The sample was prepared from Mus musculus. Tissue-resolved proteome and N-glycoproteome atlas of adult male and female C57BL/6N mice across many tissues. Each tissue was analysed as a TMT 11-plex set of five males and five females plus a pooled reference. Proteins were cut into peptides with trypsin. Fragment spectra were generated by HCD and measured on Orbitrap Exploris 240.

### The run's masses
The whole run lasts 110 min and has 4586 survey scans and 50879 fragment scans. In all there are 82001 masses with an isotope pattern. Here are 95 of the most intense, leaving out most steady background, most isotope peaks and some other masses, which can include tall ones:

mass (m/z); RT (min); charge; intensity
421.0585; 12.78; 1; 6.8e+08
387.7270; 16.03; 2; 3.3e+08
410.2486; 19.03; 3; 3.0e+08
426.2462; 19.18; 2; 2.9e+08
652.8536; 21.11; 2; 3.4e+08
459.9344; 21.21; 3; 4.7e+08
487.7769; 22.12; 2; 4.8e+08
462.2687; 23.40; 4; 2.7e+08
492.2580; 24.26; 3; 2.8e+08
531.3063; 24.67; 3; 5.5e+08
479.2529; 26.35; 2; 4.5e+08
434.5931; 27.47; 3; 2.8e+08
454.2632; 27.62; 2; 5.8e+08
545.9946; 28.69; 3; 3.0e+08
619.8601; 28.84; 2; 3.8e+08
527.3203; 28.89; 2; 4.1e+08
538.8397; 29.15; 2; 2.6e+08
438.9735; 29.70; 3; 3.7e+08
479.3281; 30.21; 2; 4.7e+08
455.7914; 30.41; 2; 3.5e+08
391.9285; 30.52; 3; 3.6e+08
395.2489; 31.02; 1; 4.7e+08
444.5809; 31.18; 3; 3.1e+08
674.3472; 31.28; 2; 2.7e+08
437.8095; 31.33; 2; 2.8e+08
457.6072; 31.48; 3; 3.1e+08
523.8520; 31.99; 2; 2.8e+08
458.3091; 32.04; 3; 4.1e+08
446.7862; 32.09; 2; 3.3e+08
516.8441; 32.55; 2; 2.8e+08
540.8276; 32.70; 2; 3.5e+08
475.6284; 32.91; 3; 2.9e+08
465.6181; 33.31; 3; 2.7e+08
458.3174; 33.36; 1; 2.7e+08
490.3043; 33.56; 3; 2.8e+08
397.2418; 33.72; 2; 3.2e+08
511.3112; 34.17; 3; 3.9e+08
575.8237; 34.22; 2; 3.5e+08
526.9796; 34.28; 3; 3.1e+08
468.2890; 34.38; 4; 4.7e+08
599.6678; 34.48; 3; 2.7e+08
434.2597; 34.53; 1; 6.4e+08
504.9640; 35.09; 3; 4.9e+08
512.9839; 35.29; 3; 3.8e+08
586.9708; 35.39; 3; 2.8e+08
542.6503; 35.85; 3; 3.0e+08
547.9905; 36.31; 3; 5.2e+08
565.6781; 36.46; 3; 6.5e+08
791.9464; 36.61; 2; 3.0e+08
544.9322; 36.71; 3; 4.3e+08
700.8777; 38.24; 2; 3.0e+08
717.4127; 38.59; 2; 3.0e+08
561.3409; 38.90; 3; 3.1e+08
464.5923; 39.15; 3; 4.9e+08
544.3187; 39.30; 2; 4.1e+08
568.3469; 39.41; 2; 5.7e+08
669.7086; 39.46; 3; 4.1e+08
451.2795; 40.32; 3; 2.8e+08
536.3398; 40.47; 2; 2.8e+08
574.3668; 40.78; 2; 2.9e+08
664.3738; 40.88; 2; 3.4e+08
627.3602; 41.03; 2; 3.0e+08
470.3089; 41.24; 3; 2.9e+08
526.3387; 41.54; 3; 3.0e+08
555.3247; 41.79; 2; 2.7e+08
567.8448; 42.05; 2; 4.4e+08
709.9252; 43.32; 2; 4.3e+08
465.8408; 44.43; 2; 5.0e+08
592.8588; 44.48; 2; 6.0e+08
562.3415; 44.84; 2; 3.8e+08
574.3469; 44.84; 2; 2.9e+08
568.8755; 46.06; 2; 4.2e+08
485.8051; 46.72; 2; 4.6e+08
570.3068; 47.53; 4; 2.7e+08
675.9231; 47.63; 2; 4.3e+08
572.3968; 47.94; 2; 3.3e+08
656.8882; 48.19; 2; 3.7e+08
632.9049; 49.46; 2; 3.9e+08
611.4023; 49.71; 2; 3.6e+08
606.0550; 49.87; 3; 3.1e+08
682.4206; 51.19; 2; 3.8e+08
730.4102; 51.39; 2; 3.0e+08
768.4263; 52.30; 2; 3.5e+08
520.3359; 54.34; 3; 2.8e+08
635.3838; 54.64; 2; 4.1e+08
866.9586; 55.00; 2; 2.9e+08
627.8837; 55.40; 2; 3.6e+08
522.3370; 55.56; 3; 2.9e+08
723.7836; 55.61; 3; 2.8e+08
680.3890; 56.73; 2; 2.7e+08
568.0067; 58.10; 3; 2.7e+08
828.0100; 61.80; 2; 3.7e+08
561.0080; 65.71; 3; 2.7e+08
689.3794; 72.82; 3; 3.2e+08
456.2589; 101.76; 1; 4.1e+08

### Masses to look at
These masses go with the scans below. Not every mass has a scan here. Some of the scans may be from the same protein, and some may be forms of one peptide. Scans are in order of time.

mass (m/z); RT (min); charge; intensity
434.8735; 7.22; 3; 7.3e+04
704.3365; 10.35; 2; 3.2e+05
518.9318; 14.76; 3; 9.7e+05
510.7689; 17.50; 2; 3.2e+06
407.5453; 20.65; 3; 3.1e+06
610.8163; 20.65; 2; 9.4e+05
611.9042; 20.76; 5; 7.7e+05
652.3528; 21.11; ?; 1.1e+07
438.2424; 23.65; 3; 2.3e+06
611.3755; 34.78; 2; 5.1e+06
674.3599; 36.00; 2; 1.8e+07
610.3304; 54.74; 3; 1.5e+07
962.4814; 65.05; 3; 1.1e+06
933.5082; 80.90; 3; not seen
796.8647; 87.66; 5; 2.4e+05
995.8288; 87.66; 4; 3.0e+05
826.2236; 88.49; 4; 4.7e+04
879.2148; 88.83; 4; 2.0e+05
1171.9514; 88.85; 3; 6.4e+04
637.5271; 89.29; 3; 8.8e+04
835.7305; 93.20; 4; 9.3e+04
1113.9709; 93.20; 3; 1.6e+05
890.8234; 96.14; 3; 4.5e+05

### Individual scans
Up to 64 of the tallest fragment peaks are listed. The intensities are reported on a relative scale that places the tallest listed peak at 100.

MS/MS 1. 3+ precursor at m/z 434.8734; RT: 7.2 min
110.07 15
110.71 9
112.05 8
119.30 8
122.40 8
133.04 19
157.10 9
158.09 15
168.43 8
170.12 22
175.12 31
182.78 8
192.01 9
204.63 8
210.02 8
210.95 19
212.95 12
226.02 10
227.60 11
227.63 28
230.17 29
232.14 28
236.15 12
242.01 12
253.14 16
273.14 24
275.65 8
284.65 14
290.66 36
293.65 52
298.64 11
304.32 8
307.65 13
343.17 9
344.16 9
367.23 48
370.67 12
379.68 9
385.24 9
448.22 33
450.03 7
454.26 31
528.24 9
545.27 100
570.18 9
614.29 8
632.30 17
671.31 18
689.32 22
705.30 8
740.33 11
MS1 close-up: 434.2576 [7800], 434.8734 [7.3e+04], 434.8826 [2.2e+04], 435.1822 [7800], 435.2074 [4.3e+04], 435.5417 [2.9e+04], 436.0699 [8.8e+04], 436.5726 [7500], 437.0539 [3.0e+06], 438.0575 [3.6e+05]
Fragment annotation: 175.12 (y1+), 232.14 (y2+), 448.22 (y4+), 545.27 (y5+), 273.14 (y5++), 632.30 (y6+), 689.32 (y7+), 367.23 (b1+), 454.26 (b2+), 227.63 (b2++), 614.29 (b3+), 307.65 (b3++), 671.31 (b4+), 379.68 (b5++), 158.09 (y1-NH3+), 343.17 (y3-H2O+), 344.16 (y3-NH3+), 528.24 (y5-NH3+), 298.64 (b3-H2O++), 740.33 (b5-H2O+), 370.67 (b5-H2O++), 110.07 (Imm-H), 133.04 (Imm-C(cam)), 230.17 (tag ion)
Match: [TMT6plex]-HSC[Carbamidomethyl]GSPSEGR
How sure: 99%
Other contenders: none close
From: Tensin-2 (Tns2, Q8CGB6)

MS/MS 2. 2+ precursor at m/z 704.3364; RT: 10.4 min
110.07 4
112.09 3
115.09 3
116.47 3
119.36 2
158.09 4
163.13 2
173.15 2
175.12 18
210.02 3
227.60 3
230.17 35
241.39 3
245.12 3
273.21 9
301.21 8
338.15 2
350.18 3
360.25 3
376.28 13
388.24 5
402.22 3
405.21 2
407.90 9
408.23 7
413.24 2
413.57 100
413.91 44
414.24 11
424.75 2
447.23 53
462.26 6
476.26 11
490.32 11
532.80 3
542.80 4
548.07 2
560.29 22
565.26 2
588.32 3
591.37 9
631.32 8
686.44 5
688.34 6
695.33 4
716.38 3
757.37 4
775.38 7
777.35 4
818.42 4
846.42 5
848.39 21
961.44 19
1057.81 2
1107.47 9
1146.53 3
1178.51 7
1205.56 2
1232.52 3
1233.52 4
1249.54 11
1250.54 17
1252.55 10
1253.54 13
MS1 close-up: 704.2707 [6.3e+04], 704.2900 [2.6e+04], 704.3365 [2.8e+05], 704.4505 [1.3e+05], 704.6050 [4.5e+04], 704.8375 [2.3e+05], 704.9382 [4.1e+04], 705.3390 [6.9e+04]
Fragment annotation: 175.12 (y1+), 447.23 (y4+), 777.35 (y8+), 848.39 (y9+), 1107.47 (y12+), 301.21 (b1+), 388.24 (b2+), 560.29 (b4+), 631.32 (b5+), 688.34 (b6+), 775.38 (b7+), 846.42 (b8+), 961.44 (b9+), 1146.53 (b11+), 158.09 (y1-NH3+), 245.12 (y2-NH3+), 757.37 (b7-H2O+), 273.21 (a1+), 360.25 (a2+), 818.42 (a8+), 695.33 (prec-H2O++), 112.09 (Imm-R-NH3), 230.17 (tag ion)
Match: [TMT6plex]-ASGDAGSADGQSR
How sure: 99%
Other contenders: none close
From: Polymeric immunoglobulin receptor (Pigr, O70570)

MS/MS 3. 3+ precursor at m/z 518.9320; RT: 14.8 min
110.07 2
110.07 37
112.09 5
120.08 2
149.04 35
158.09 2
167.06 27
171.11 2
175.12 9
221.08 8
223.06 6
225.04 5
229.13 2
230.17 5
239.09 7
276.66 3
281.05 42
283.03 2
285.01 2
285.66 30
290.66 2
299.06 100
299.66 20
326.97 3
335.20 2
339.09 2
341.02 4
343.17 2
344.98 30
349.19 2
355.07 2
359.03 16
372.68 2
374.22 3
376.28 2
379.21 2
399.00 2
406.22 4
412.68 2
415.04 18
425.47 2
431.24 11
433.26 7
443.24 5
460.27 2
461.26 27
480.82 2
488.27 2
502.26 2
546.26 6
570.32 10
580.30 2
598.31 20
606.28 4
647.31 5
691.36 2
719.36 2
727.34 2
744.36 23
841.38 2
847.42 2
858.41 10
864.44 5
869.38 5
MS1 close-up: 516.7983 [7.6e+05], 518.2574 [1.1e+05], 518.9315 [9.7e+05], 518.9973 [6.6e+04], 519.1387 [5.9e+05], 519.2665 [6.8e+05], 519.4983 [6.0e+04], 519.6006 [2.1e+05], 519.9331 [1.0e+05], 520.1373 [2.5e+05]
Fragment annotation: 175.12 (y1+), 431.24 (y4+), 546.26 (y5+), 647.31 (y6+), 744.36 (y7+), 372.68 (y7++), 858.41 (y8+), 374.22 (b2+), 461.26 (b3+), 598.31 (b4+), 299.66 (b4++), 349.19 (b5++), 406.22 (b6++), 158.09 (y1-NH3+), 229.13 (y2-NH3+), 343.17 (y3-NH3+), 727.34 (y7-NH3+), 841.38 (y8-NH3+), 443.24 (b3-H2O+), 580.30 (b4-H2O+), 290.66 (b4-H2O++), 433.26 (a3+), 570.32 (a4+), 110.07 (Imm-H), 112.09 (Imm-R-NH3), 230.17 (tag ion)
Match: [TMT6plex]-GSSHVNPTDANAR
How sure: 99%
Other contenders: none close
From: Polymeric immunoglobulin receptor (Pigr, O70570)

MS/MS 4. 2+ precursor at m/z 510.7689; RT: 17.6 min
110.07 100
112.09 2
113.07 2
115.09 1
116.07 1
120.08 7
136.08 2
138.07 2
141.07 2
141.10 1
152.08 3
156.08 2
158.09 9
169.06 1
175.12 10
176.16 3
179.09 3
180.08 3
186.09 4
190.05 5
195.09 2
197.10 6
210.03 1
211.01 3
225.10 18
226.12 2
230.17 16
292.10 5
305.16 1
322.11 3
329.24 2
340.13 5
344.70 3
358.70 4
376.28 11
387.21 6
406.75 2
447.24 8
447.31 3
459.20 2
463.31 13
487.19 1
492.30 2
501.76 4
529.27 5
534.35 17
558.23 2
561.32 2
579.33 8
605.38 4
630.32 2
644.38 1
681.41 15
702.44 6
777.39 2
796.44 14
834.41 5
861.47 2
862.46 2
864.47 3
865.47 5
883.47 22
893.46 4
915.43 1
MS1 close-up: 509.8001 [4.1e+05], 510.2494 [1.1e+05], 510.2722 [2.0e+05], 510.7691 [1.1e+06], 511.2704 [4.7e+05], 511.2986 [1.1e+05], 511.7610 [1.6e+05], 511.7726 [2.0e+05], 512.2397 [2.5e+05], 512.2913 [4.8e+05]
Fragment annotation: 376.28 (y1+), 463.31 (y2+), 534.35 (y3+), 681.41 (y4+), 796.44 (y5+), 883.47 (y6+), 225.10 (b2+), 340.13 (b3+), 487.19 (b4+), 558.23 (b5+), 865.47 (y6-H2O+), 322.11 (b3-H2O+), 197.10 (a2+), 459.20 (a4+), 501.76 (prec-H2O++), 110.07 (Imm-H), 120.08 (Imm-F), 230.17 (tag ion)
Match: HSDFASK[TMT6plex]
How sure: 99%
Other contenders: none close
From: Vitamin D-binding protein (Gc, P21614)

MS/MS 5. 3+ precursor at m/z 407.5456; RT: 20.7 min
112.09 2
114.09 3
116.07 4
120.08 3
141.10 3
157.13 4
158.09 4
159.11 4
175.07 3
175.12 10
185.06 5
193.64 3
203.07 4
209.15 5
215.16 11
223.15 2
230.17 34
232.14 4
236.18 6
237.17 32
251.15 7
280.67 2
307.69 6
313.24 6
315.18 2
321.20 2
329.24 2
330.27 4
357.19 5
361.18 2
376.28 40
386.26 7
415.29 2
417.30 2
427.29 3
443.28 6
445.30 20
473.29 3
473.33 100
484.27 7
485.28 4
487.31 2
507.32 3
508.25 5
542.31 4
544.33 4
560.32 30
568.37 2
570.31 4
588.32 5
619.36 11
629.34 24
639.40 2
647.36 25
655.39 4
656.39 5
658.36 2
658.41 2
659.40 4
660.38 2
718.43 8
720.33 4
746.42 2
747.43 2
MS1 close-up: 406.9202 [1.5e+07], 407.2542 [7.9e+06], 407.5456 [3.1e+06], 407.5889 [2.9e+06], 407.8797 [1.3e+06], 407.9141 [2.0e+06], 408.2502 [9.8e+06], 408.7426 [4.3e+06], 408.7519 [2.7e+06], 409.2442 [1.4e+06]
Fragment annotation: 175.12 (y1+), 232.14 (y2+), 361.18 (y3+), 508.25 (y4+), 720.33 (y6+), 193.64 (b1++), 251.15 (b2++), 357.19 (b4++), 158.09 (y1-NH3+), 484.27 (b2-NH3+), 112.09 (Imm-R-NH3), 120.08 (Imm-F), 230.17 (tag ion)
Match: [TMT6plex]-RDPDFEGR
How sure: 90%
Other contenders: none close
From: Polymeric immunoglobulin receptor (Pigr, O70570)

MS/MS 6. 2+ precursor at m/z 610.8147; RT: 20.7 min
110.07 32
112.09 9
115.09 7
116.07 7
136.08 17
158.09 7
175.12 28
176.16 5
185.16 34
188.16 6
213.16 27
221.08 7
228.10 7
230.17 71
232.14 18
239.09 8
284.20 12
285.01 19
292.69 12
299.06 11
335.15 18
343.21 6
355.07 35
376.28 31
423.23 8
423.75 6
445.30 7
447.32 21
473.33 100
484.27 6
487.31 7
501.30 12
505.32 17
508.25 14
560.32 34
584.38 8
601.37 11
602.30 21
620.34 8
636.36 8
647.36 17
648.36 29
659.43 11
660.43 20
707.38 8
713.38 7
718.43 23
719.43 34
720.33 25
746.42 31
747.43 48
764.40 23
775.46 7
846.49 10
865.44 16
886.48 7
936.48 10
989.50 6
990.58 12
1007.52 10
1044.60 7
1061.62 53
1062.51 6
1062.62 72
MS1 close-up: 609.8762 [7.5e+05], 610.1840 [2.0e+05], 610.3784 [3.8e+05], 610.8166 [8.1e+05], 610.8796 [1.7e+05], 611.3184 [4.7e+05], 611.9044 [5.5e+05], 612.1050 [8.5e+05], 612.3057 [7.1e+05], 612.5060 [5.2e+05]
Same neutral mass as scan 5, at another charge and at about the same time. The peaks in common include scan 5's y1+, y2+, y4+ and y6+.
Fragment annotation: 175.12 (y1+), 232.14 (y2+), 508.25 (y4+), 720.33 (y6+), 501.30 (b2+), 713.38 (b4+), 158.09 (y1-NH3+), 484.27 (b2-NH3+), 602.30 (prec-NH3++), 112.09 (Imm-R-NH3), 230.17 (tag ion)
Match: [TMT6plex]-RDPDFEGR
How sure: 90%
Other contenders: none close
From: Polymeric immunoglobulin receptor (Pigr, O70570)

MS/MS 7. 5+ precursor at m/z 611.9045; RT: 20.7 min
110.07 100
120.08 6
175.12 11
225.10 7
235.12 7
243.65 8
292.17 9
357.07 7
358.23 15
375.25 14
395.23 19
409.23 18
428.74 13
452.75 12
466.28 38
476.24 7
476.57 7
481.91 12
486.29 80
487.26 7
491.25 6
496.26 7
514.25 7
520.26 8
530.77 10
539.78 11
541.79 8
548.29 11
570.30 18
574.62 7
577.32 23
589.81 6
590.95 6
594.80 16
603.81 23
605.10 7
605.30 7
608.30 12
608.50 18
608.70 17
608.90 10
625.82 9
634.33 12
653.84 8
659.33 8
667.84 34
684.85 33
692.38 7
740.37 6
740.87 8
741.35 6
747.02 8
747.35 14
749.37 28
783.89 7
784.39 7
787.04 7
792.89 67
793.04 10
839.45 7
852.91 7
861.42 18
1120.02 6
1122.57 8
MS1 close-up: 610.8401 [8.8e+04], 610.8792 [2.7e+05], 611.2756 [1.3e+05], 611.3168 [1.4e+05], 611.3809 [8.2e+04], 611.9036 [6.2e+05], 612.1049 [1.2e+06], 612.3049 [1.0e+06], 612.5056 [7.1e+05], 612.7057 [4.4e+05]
Fragment annotation: 175.12 (y1+), 466.28 (y4+), 428.74 (y7++), 541.79 (y9++), 570.30 (y10++), 634.33 (y11++), 684.85 (y12++), 749.37 (y13++), 792.89 (y14++), 861.42 (y15++), 574.62 (y15+++), 1120.02 (y20++), 747.02 (y20+++), 358.23 (b1+), 486.29 (b2+), 409.23 (b5++), 452.75 (b6++), 496.26 (b7++), 539.78 (b8++), 603.81 (b9++), 667.84 (b10++), 491.25 (b11+++), 520.26 (b12+++), 692.38 (y6-NH3+), 839.45 (y7-NH3+), 1122.57 (y10-NH3+), 625.82 (y11-NH3++), 740.37 (y13-H2O++), 783.89 (y14-H2O++), 852.91 (y15-NH3++), 487.26 (b7-H2O++), 530.77 (b8-H2O++), 594.80 (b9-H2O++), 659.33 (b10-NH3++), 608.30 (prec-H2O^5), 608.50 (prec-NH3^5), 225.10 (int HS), 235.12 (int PH), 110.07 (Imm-H), 120.08 (Imm-F), 608.70 (prec-NH3^5 iso1), 608.90 (prec-NH3^5 iso2), 740.87 (y13-H2O++ iso1), 747.35 (y20+++ iso1), 784.39 (y14-H2O++ iso1)
Match: [TMT6plex]-QQPPHSSSQQHSETQGPEFSRPPPR
How sure: 99%
Other contenders: none close
From: Ubiquinone biosynthesis protein COQ9, mitochondrial (Coq9, Q8K1Z0)

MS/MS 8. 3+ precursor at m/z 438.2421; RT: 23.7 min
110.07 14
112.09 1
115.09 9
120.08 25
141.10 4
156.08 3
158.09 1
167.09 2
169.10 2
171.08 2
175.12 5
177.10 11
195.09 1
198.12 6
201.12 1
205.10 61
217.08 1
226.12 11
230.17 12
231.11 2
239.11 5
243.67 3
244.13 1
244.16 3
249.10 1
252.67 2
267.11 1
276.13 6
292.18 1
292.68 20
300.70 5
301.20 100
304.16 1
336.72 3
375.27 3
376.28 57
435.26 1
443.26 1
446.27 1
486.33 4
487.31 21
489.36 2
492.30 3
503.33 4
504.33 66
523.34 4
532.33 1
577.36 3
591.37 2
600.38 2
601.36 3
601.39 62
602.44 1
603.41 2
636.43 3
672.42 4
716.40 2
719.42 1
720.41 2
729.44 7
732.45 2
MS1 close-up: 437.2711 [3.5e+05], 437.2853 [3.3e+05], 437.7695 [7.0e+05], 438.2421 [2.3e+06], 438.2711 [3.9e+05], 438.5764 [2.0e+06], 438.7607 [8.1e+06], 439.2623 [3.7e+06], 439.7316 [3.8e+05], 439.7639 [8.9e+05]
Fragment annotation: 175.12 (y1+), 487.31 (b3+), 158.09 (y1-NH3+), 112.09 (Imm-R-NH3), 230.17 (tag ion)
Match: [TMT6plex]-SGIPYLDYR
How sure: 40%
Other contenders: none close
From: Plexin-A2 (Plxna2, P70207), if the peptide is right

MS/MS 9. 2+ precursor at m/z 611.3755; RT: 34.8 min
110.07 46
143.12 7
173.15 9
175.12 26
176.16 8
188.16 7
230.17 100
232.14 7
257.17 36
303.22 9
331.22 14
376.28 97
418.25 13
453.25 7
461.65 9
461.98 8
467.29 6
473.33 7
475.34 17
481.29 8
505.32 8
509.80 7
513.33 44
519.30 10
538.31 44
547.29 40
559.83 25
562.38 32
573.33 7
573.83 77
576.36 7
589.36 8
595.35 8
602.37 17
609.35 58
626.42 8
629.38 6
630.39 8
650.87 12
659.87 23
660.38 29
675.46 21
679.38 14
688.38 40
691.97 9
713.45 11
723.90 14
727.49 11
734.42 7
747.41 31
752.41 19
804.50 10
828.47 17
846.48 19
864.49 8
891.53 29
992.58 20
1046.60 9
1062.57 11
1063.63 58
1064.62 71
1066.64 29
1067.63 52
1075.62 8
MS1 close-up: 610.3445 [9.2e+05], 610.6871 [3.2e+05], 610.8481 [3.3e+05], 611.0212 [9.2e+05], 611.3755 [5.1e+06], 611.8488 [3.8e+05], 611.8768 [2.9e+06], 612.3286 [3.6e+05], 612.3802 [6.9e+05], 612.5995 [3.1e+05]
Fragment annotation: 376.28 (y1+), 475.34 (y2+), 562.38 (y3+), 675.46 (y4+), 804.50 (y5+), 891.53 (y6+), 331.22 (b1+), 418.25 (b2+), 547.29 (b3+), 660.38 (b4+), 747.41 (b5+), 846.48 (b6+), 828.47 (b6-H2O+), 303.22 (a1+), 519.30 (a3+), 602.37 (prec-H2O++), 230.17 (tag ion)
Match: [TMT6plex]-TSELSVK[TMT6plex]
How sure: 99%
Other contenders: none close
From: Vitamin D-binding protein (Gc, P21614)

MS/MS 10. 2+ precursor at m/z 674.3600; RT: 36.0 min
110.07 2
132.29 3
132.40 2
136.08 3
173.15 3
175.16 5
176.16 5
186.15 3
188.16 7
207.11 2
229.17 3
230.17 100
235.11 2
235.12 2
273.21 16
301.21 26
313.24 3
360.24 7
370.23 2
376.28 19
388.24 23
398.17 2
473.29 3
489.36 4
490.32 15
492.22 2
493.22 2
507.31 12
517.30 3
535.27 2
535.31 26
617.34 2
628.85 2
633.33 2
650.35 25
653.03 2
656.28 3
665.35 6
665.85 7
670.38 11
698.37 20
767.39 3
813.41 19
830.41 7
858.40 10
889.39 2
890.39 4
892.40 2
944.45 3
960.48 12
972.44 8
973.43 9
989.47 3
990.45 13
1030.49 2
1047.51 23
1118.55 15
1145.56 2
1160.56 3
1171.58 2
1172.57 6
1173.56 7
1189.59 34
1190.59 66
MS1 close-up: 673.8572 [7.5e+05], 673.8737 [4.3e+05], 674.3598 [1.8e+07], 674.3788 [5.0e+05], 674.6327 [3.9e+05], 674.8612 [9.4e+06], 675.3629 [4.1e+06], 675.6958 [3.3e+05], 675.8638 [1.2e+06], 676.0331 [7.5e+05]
Fragment annotation: 376.28 (y1+), 490.32 (y2+), 960.48 (y6+), 388.24 (b2+), 858.40 (b6+), 972.44 (b7+), 473.29 (y2-NH3+), 370.23 (b2-H2O+), 360.24 (a2+), 830.41 (a6+), 944.45 (a7+), 665.35 (prec-H2O++), 665.85 (prec-NH3++), 230.17 (tag ion)
Match: [TMT6plex]-TGPEEDNK[TMT6plex]
How sure: 35%
Other contenders: none close
From: Plexin-A2 (Plxna2, P70207), if the peptide is right

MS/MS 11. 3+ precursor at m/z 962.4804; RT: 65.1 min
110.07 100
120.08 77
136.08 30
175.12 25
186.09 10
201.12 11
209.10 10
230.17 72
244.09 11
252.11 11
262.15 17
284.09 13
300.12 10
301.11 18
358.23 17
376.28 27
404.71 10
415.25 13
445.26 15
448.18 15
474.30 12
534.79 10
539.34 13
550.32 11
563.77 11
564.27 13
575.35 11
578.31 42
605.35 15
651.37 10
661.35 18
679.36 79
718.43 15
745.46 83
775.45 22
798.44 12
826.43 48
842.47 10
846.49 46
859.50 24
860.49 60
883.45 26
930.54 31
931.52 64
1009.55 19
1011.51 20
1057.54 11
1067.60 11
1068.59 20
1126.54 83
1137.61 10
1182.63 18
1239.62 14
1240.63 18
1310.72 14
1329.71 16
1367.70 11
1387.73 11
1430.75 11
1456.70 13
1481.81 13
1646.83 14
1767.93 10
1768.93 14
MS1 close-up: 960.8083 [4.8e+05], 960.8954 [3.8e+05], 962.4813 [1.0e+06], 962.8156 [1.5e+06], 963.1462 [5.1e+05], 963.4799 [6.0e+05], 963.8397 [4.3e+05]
Fragment annotation: 175.12 (y1+), 262.15 (y2+), 474.30 (y4+), 575.35 (y5+), 745.46 (y7+), 860.49 (y8+), 931.52 (y9+), 1068.59 (y10+), 534.79 (y10++), 1182.63 (y11+), 1430.75 (y13+), 1646.83 (y15+), 358.23 (b2+), 415.25 (b3+), 578.31 (b4+), 679.36 (b5+), 826.43 (b6+), 883.45 (b7+), 1011.51 (b8+), 1126.54 (b9+), 1239.62 (b10+), 842.47 (y8-H2O+), 661.35 (b5-H2O+), 550.32 (a4+), 651.37 (a5+), 798.44 (a6+), 186.09 (int GQ), 201.12 (int IS), 209.10 (int HA), 244.09 (int QD), 252.11 (int NH), 301.11 (int GQD), 448.18 (int FGQD), 110.07 (Imm-H), 120.08 (Imm-F), 136.08 (Imm-Y), 230.17 (tag ion), 1240.63 (b10+ iso1)
Match: [TMT6plex]-GAGYTFGQDISETFNHAN[Deamidated]GLTLVSR
How sure: 95%
Other contenders: none close
From: Serine/threonine-protein phosphatase 2A catalytic subunit alpha isoform (Ppp2ca, P63330) (or a close relative)

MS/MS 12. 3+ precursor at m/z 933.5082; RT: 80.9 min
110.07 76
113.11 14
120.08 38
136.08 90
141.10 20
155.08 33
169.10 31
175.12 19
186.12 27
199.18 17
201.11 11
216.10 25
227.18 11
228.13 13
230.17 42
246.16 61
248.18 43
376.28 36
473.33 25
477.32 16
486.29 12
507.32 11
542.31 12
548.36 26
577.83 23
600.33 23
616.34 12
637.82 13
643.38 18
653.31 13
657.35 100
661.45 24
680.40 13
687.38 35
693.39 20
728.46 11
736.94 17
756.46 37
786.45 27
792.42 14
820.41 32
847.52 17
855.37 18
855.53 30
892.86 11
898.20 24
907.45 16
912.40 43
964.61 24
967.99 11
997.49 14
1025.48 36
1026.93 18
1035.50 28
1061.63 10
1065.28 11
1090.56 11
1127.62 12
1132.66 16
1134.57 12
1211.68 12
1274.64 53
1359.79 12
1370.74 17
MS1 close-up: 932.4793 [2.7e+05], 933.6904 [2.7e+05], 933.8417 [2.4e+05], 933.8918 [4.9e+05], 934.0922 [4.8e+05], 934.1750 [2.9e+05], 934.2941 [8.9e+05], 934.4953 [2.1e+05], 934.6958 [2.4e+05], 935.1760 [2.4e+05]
Fragment annotation: 376.28 (y1+), 507.32 (y2+), 693.39 (y3+), 1090.56 (y7+), 1274.64 (y9+), 637.82 (y9++), 643.38 (b4+), 756.46 (b5+), 855.53 (b6+), 1211.68 (b10+), 728.46 (a5+), 230.17 (tag ion)
Match: [TMT6plex]-GLWGLVNNAGISIPSGPNEWMK[TMT6plex]
How sure: 90%
Other contenders: none close
From: RDH16 family member 1 (Rdh16f1, E9Q9P8)

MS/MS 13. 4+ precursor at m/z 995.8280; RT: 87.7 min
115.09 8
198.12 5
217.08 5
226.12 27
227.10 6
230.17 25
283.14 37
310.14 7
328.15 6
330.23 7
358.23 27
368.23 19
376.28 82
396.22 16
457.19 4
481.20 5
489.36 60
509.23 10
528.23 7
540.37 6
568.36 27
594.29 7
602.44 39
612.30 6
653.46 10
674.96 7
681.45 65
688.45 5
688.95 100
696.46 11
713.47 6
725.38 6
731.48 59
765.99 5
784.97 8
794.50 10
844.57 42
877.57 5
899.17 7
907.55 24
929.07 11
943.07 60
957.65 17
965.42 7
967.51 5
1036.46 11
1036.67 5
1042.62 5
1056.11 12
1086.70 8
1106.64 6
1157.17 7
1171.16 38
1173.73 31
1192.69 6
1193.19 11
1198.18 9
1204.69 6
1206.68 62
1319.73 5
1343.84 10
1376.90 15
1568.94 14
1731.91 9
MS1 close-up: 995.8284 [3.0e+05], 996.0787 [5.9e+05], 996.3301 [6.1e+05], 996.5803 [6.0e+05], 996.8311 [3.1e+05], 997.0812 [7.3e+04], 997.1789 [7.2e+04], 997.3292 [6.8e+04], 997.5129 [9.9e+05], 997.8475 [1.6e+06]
Fragment annotation: 376.28 (y1+), 489.36 (y2+), 602.44 (y3+), 731.48 (y4+), 844.57 (y5+), 957.65 (y6+), 1086.70 (y7+), 1173.73 (y8+), 1343.84 (y10+), 1568.94 (y12+), 784.97 (y12++), 358.23 (b2+), 568.36 (b4+), 681.45 (b5+), 877.57 (b7+), 1376.90 (b10+), 688.95 (b10++), 765.99 (b12++), 794.50 (b13++), 907.55 (b15++), 943.07 (b16++), 1056.11 (b18++), 1106.64 (b19++), 1171.16 (b20++), 1206.68 (b21++), 713.47 (y4-H2O+), 1198.18 (b21-NH3++), 330.23 (a2+), 540.37 (a4+), 653.46 (a5+), 198.12 (int PQ-CO), 217.08 (int SE), 226.12 (int PQ), 227.10 (int PE), 283.14 (int PQG), 310.14 (int PET-H2O), 328.15 (int PET), 396.22 (int PQGI), 457.19 (int PETE), 509.23 (int PGGPEA), 528.23 (int PETEA), 612.30 (int PQGISE), 696.46 (int PVAAK[TMT6plex]), 230.17 (tag ion)
Match: [TMT6plex]-GAPIIPVAAK[TMT6plex]PGGPEAPETEAPQGISELIELLK[TMT6plex]
How sure: 99%
Other contenders: none close
From: Selenocysteine-specific elongation factor (Eefsec, Q9JHW4)

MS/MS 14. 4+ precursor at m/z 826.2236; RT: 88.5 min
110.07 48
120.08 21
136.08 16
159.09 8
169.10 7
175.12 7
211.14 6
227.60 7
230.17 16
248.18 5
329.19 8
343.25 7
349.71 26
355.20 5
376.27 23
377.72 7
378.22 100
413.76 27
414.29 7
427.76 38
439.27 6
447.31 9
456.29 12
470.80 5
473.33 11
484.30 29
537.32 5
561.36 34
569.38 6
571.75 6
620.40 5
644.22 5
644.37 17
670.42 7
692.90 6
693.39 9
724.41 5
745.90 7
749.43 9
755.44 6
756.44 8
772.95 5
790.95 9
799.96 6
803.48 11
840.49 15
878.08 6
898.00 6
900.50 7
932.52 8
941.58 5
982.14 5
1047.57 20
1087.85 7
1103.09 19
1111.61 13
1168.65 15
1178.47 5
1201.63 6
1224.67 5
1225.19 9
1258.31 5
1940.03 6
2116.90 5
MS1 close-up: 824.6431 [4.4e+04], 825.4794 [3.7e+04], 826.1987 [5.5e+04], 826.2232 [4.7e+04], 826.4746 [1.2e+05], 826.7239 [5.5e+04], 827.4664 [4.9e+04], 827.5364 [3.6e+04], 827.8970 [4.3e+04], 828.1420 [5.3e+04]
Fragment annotation: 175.12 (y1+), 456.29 (y4+), 569.38 (y5+), 803.48 (y7+), 932.52 (y8+), 840.49 (y12++), 898.00 (y13++), 1047.57 (y16++), 1111.61 (y17++), 343.25 (b1+), 414.29 (b2+), 561.36 (b3+), 349.71 (b4++), 755.44 (b5+), 378.22 (b5++), 427.76 (b6++), 484.30 (b7++), 439.27 (y4-NH3+), 1103.09 (y17-NH3++), 169.10 (int PA), 211.14 (int LP), 110.07 (Imm-H), 120.08 (Imm-F), 136.08 (Imm-Y), 230.17 (tag ion)
Match: [TMT6plex]-LAFHGVLLQGLEDK[TMT6plex]NYIESFLPALR
How sure: 99%
Other contenders: none close
From: Selenocysteine-specific elongation factor (Eefsec, Q9JHW4)

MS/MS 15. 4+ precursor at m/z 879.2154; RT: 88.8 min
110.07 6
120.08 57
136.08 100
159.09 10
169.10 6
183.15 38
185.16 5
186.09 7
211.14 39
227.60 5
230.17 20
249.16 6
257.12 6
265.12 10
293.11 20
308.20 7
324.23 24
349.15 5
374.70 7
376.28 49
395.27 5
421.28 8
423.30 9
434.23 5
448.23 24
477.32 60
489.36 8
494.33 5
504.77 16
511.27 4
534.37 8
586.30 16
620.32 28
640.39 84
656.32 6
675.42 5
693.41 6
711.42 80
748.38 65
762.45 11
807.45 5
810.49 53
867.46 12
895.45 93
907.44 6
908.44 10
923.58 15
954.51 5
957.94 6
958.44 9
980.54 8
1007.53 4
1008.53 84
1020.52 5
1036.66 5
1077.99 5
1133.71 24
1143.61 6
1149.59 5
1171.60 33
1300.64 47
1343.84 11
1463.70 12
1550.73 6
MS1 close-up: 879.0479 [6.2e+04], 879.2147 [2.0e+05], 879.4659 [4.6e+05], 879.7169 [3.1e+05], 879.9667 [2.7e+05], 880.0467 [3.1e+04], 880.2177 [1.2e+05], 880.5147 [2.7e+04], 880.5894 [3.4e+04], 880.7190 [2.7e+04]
Fragment annotation: 376.28 (y1+), 477.32 (y2+), 640.39 (y3+), 711.42 (y4+), 810.49 (y5+), 923.58 (y6+), 1036.66 (y7+), 1133.71 (y8+), 1343.84 (y10+), 620.32 (b4+), 748.38 (b5+), 895.45 (b6+), 1008.53 (b7+), 1171.60 (b8+), 1300.64 (b9+), 1463.70 (b10+), 1550.73 (b11+), 693.41 (y4-H2O+), 867.46 (a6+), 980.54 (a7+), 1143.61 (a8+), 169.10 (int AP), 183.15 (int PL-CO), 186.09 (int GQ), 211.14 (int PL), 257.12 (int GQA), 265.12 (int YT), 293.11 (int YE), 308.20 (int PLP), 324.23 (int LPL), 349.15 (int YGQ), 421.28 (int PLPL), 423.30 (int PLLV), 494.33 (int PLLVA), 534.37 (int PLPLL), 120.08 (Imm-F), 136.08 (Imm-Y), 230.17 (tag ion)
Match: [TMT6plex]-GFADQFLYEYSSNYGQAPLPLLVAYTK[TMT6plex]
How sure: 99%
Other contenders: none close
From: Vitamin D-binding protein (Gc, P21614)

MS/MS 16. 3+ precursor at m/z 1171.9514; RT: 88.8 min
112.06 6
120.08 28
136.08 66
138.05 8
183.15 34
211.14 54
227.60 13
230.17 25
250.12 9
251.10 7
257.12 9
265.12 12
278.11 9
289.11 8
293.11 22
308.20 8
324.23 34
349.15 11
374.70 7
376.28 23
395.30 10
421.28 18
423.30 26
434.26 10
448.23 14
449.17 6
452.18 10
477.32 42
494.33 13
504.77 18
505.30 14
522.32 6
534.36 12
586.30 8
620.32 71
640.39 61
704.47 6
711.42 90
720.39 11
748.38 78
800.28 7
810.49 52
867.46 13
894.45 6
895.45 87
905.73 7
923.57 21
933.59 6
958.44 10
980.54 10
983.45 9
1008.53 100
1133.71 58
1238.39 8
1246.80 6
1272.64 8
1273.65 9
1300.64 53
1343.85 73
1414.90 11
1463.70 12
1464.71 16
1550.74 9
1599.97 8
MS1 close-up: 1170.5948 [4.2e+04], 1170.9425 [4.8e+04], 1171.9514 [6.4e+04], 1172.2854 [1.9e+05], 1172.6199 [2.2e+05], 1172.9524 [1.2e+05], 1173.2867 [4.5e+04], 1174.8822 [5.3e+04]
Same neutral mass as scan 15, in a different charge state and at about the same time. Shared peaks include scan 15's y1+, y2+, y3+, y4+, y5+, y6+, y8+ and y10+.
Fragment annotation: 376.28 (y1+), 477.32 (y2+), 640.39 (y3+), 711.42 (y4+), 810.49 (y5+), 923.57 (y6+), 1133.71 (y8+), 1246.80 (y9+), 1343.85 (y10+), 1414.90 (y11+), 1599.97 (y13+), 434.26 (b2+), 505.30 (b3+), 620.32 (b4+), 748.38 (b5+), 895.45 (b6+), 1008.53 (b7+), 1300.64 (b9+), 1463.70 (b10+), 1550.74 (b11+), 720.39 (a5+), 867.46 (a6+), 980.54 (a7+), 1272.64 (a9+), 183.15 (int PL-CO), 211.14 (int PL), 250.12 (int NY-CO), 251.10 (int YS), 257.12 (int GQA), 265.12 (int YT), 278.11 (int NY), 289.11 (int SSN), 293.11 (int YE), 308.20 (int PLP), 324.23 (int LPL), 349.15 (int YGQ), 421.28 (int PLPL), 423.30 (int PLLV), 452.18 (int YSSN), 494.33 (int PLLVA), 534.36 (int PLPLL), 120.08 (Imm-F), 136.08 (Imm-Y), 230.17 (tag ion), 1273.65 (a9+ iso1), 1464.71 (b10+ iso1)
Match: [TMT6plex]-GFADQFLYEYSSNYGQAPLPLLVAYTK[TMT6plex]
How sure: 99%
Other contenders: none close
From: Vitamin D-binding protein (Gc, P21614)

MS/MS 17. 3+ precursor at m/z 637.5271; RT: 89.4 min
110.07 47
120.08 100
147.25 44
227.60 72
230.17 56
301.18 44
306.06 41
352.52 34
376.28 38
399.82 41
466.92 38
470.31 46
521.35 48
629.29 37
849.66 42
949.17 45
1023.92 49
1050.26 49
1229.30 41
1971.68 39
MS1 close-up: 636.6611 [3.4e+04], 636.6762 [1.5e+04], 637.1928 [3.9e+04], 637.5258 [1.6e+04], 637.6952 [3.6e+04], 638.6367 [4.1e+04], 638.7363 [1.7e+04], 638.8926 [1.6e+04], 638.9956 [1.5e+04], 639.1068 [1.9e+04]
Fragment annotation: nothing assigned
Match: unidentified

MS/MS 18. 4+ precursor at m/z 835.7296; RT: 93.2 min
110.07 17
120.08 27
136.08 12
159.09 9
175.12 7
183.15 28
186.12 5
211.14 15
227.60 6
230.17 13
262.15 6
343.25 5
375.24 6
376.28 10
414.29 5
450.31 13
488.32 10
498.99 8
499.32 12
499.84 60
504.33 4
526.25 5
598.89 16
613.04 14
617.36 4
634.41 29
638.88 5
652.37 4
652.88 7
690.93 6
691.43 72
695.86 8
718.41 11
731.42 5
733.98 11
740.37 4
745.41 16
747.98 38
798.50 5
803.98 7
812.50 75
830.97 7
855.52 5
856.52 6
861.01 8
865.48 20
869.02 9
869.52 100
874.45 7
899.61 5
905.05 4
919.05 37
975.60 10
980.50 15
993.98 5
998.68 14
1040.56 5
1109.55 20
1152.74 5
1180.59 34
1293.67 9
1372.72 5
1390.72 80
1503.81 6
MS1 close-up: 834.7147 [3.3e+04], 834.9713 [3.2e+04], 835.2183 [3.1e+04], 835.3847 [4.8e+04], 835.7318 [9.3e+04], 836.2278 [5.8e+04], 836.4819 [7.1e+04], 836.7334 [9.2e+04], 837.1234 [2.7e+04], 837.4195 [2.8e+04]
Fragment annotation: 175.12 (y1+), 262.15 (y2+), 375.24 (y3+), 488.32 (y4+), 617.36 (y5+), 718.41 (y6+), 865.48 (y7+), 980.50 (y8+), 1109.55 (y9+), 1180.59 (y10+), 1293.67 (y11+), 1390.72 (y12+), 695.86 (y12++), 1503.81 (y13+), 343.25 (b1+), 414.29 (b2+), 899.61 (b4+), 450.31 (b4++), 998.68 (b5+), 499.84 (b5++), 598.89 (b7++), 634.41 (b8++), 691.43 (b9++), 747.98 (b10++), 812.50 (b11++), 869.52 (b12++), 919.05 (b13++), 975.60 (b14++), 1372.72 (y12-H2O+), 803.98 (b11-NH3++), 861.01 (b12-NH3++), 183.15 (int LP-CO), 211.14 (int LP), 526.25 (int PLAED), 120.08 (Imm-F), 230.17 (tag ion)
Match: [TMT6plex]-LAQK[TMT6plex]VPTANLENVLPLAEDFTEILSR
How sure: 99%
Other contenders: none close
From: Vitamin D-binding protein (Gc, P21614)

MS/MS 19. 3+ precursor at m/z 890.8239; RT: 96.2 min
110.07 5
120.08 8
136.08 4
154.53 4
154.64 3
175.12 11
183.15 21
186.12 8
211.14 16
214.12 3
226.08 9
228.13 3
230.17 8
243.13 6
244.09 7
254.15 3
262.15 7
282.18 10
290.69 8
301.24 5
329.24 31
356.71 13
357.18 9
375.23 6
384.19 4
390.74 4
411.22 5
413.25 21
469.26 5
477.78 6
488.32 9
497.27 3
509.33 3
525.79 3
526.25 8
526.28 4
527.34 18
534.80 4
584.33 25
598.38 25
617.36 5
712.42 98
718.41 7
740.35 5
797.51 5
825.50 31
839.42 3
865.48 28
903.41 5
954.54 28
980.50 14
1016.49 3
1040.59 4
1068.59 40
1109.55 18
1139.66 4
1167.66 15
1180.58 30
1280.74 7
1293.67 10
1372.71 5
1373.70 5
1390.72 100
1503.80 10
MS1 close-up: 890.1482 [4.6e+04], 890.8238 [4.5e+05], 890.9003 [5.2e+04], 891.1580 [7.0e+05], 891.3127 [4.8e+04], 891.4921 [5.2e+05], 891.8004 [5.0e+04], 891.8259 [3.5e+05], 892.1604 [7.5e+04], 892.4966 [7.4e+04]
Compared with scan 18, this peptide measures about 669.44 Da lighter. The peaks in common include that scan's y6+, y7+, y8+, y9+, y10+, y11+, y12+ and y13+. Shifted by that mass: that scan's b5+ to 329.24 (b1+ here).
Fragment annotation: 175.12 (y1+), 262.15 (y2+), 375.23 (y3+), 488.32 (y4+), 617.36 (y5+), 718.41 (y6+), 865.48 (y7+), 980.50 (y8+), 1109.55 (y9+), 1180.58 (y10+), 1293.67 (y11+), 1390.72 (y12+), 1503.80 (y13+), 329.24 (b1+), 527.34 (b3+), 598.38 (b4+), 712.42 (b5+), 825.50 (b6+), 954.54 (b7+), 1068.59 (b8+), 1167.66 (b9+), 1280.74 (b10+), 1372.71 (y12-H2O+), 1373.70 (y12-NH3+), 509.33 (b3-H2O+), 301.24 (a1+), 797.51 (a6+), 1040.59 (a8+), 1139.66 (a9+), 183.15 (int LP-CO), 186.12 (int NV-CO), 211.14 (int LP), 214.12 (int NV), 226.08 (int EN-H2O), 228.13 (int NL), 243.13 (int LE), 244.09 (int EN), 282.18 (int PLA), 357.18 (int NLE), 384.19 (int PTAN), 411.22 (int PLAE), 497.27 (int PTANL), 526.25 (int PLAED), 120.08 (Imm-F), 230.17 (tag ion)
Match: [TMT6plex]-VPTANLENVLPLAEDFTEILSR
How sure: 99%
Other contenders: none close
From: Vitamin D-binding protein (Gc, P21614)

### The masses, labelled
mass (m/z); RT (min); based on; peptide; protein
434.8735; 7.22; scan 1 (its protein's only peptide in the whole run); [TMT6plex]-HSC[Carbamidomethyl]GSPSEGR; Tns2 (rests on one peptide)
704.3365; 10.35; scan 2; [TMT6plex]-ASGDAGSADGQSR; Pigr
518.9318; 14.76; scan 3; [TMT6plex]-GSSHVNPTDANAR; Pigr
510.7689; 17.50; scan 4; HSDFASK[TMT6plex]; Gc
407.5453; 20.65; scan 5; [TMT6plex]-RDPDFEGR; Pigr
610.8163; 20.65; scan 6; [TMT6plex]-RDPDFEGR; Pigr
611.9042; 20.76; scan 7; [TMT6plex]-QQPPHSSSQQHSETQGPEFSRPPPR; Coq9
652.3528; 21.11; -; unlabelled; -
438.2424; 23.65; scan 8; [TMT6plex]-SGIPYLDYR (only a guess); Plxna2, if the peptide is right
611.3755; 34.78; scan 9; [TMT6plex]-TSELSVK[TMT6plex]; Gc
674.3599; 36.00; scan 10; [TMT6plex]-TGPEEDNK[TMT6plex] (only a guess); Plxna2, if the peptide is right
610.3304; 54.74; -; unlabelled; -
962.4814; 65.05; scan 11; [TMT6plex]-GAGYTFGQDISETFNHAN[Deamidated]GLTLVSR; Ppp2ca (or a close relative)
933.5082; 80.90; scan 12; [TMT6plex]-GLWGLVNNAGISIPSGPNEWMK[TMT6plex]; Rdh16f1
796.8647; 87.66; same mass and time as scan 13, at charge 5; [TMT6plex]-GAPIIPVAAK[TMT6plex]PGGPEAPETEAPQGISELIELLK[TMT6plex]; Eefsec
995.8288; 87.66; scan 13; [TMT6plex]-GAPIIPVAAK[TMT6plex]PGGPEAPETEAPQGISELIELLK[TMT6plex]; Eefsec
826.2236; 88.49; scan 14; [TMT6plex]-LAFHGVLLQGLEDK[TMT6plex]NYIESFLPALR; Eefsec
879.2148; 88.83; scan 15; [TMT6plex]-GFADQFLYEYSSNYGQAPLPLLVAYTK[TMT6plex]; Gc
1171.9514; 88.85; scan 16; [TMT6plex]-GFADQFLYEYSSNYGQAPLPLLVAYTK[TMT6plex]; Gc
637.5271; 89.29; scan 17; unlabelled; -
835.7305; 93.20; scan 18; [TMT6plex]-LAQK[TMT6plex]VPTANLENVLPLAEDFTEILSR; Gc
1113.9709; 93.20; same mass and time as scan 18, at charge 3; [TMT6plex]-LAQK[TMT6plex]VPTANLENVLPLAEDFTEILSR; Gc
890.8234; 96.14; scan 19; [TMT6plex]-VPTANLENVLPLAEDFTEILSR; Gc

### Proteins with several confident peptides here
- Scans 2, 3, 5 and 6: 3 peptides of Polymeric immunoglobulin receptor (Pigr, O70570). These scans cover residues 288-295, 570-582 and 628-640 of its 771 residues.
- Scans 4, 9, 15, 16, 18 and 19: 5 peptides of Vitamin D-binding protein (Gc, P21614). These scans cover residues 88-94, 154-180, 239-264 and 445-451 of its 476 residues.
- Scans 13 and 14: 2 peptides of Selenocysteine-specific elongation factor (Eefsec, Q9JHW4). These scans cover residues 164-196 and 431-455 of its 583 residues.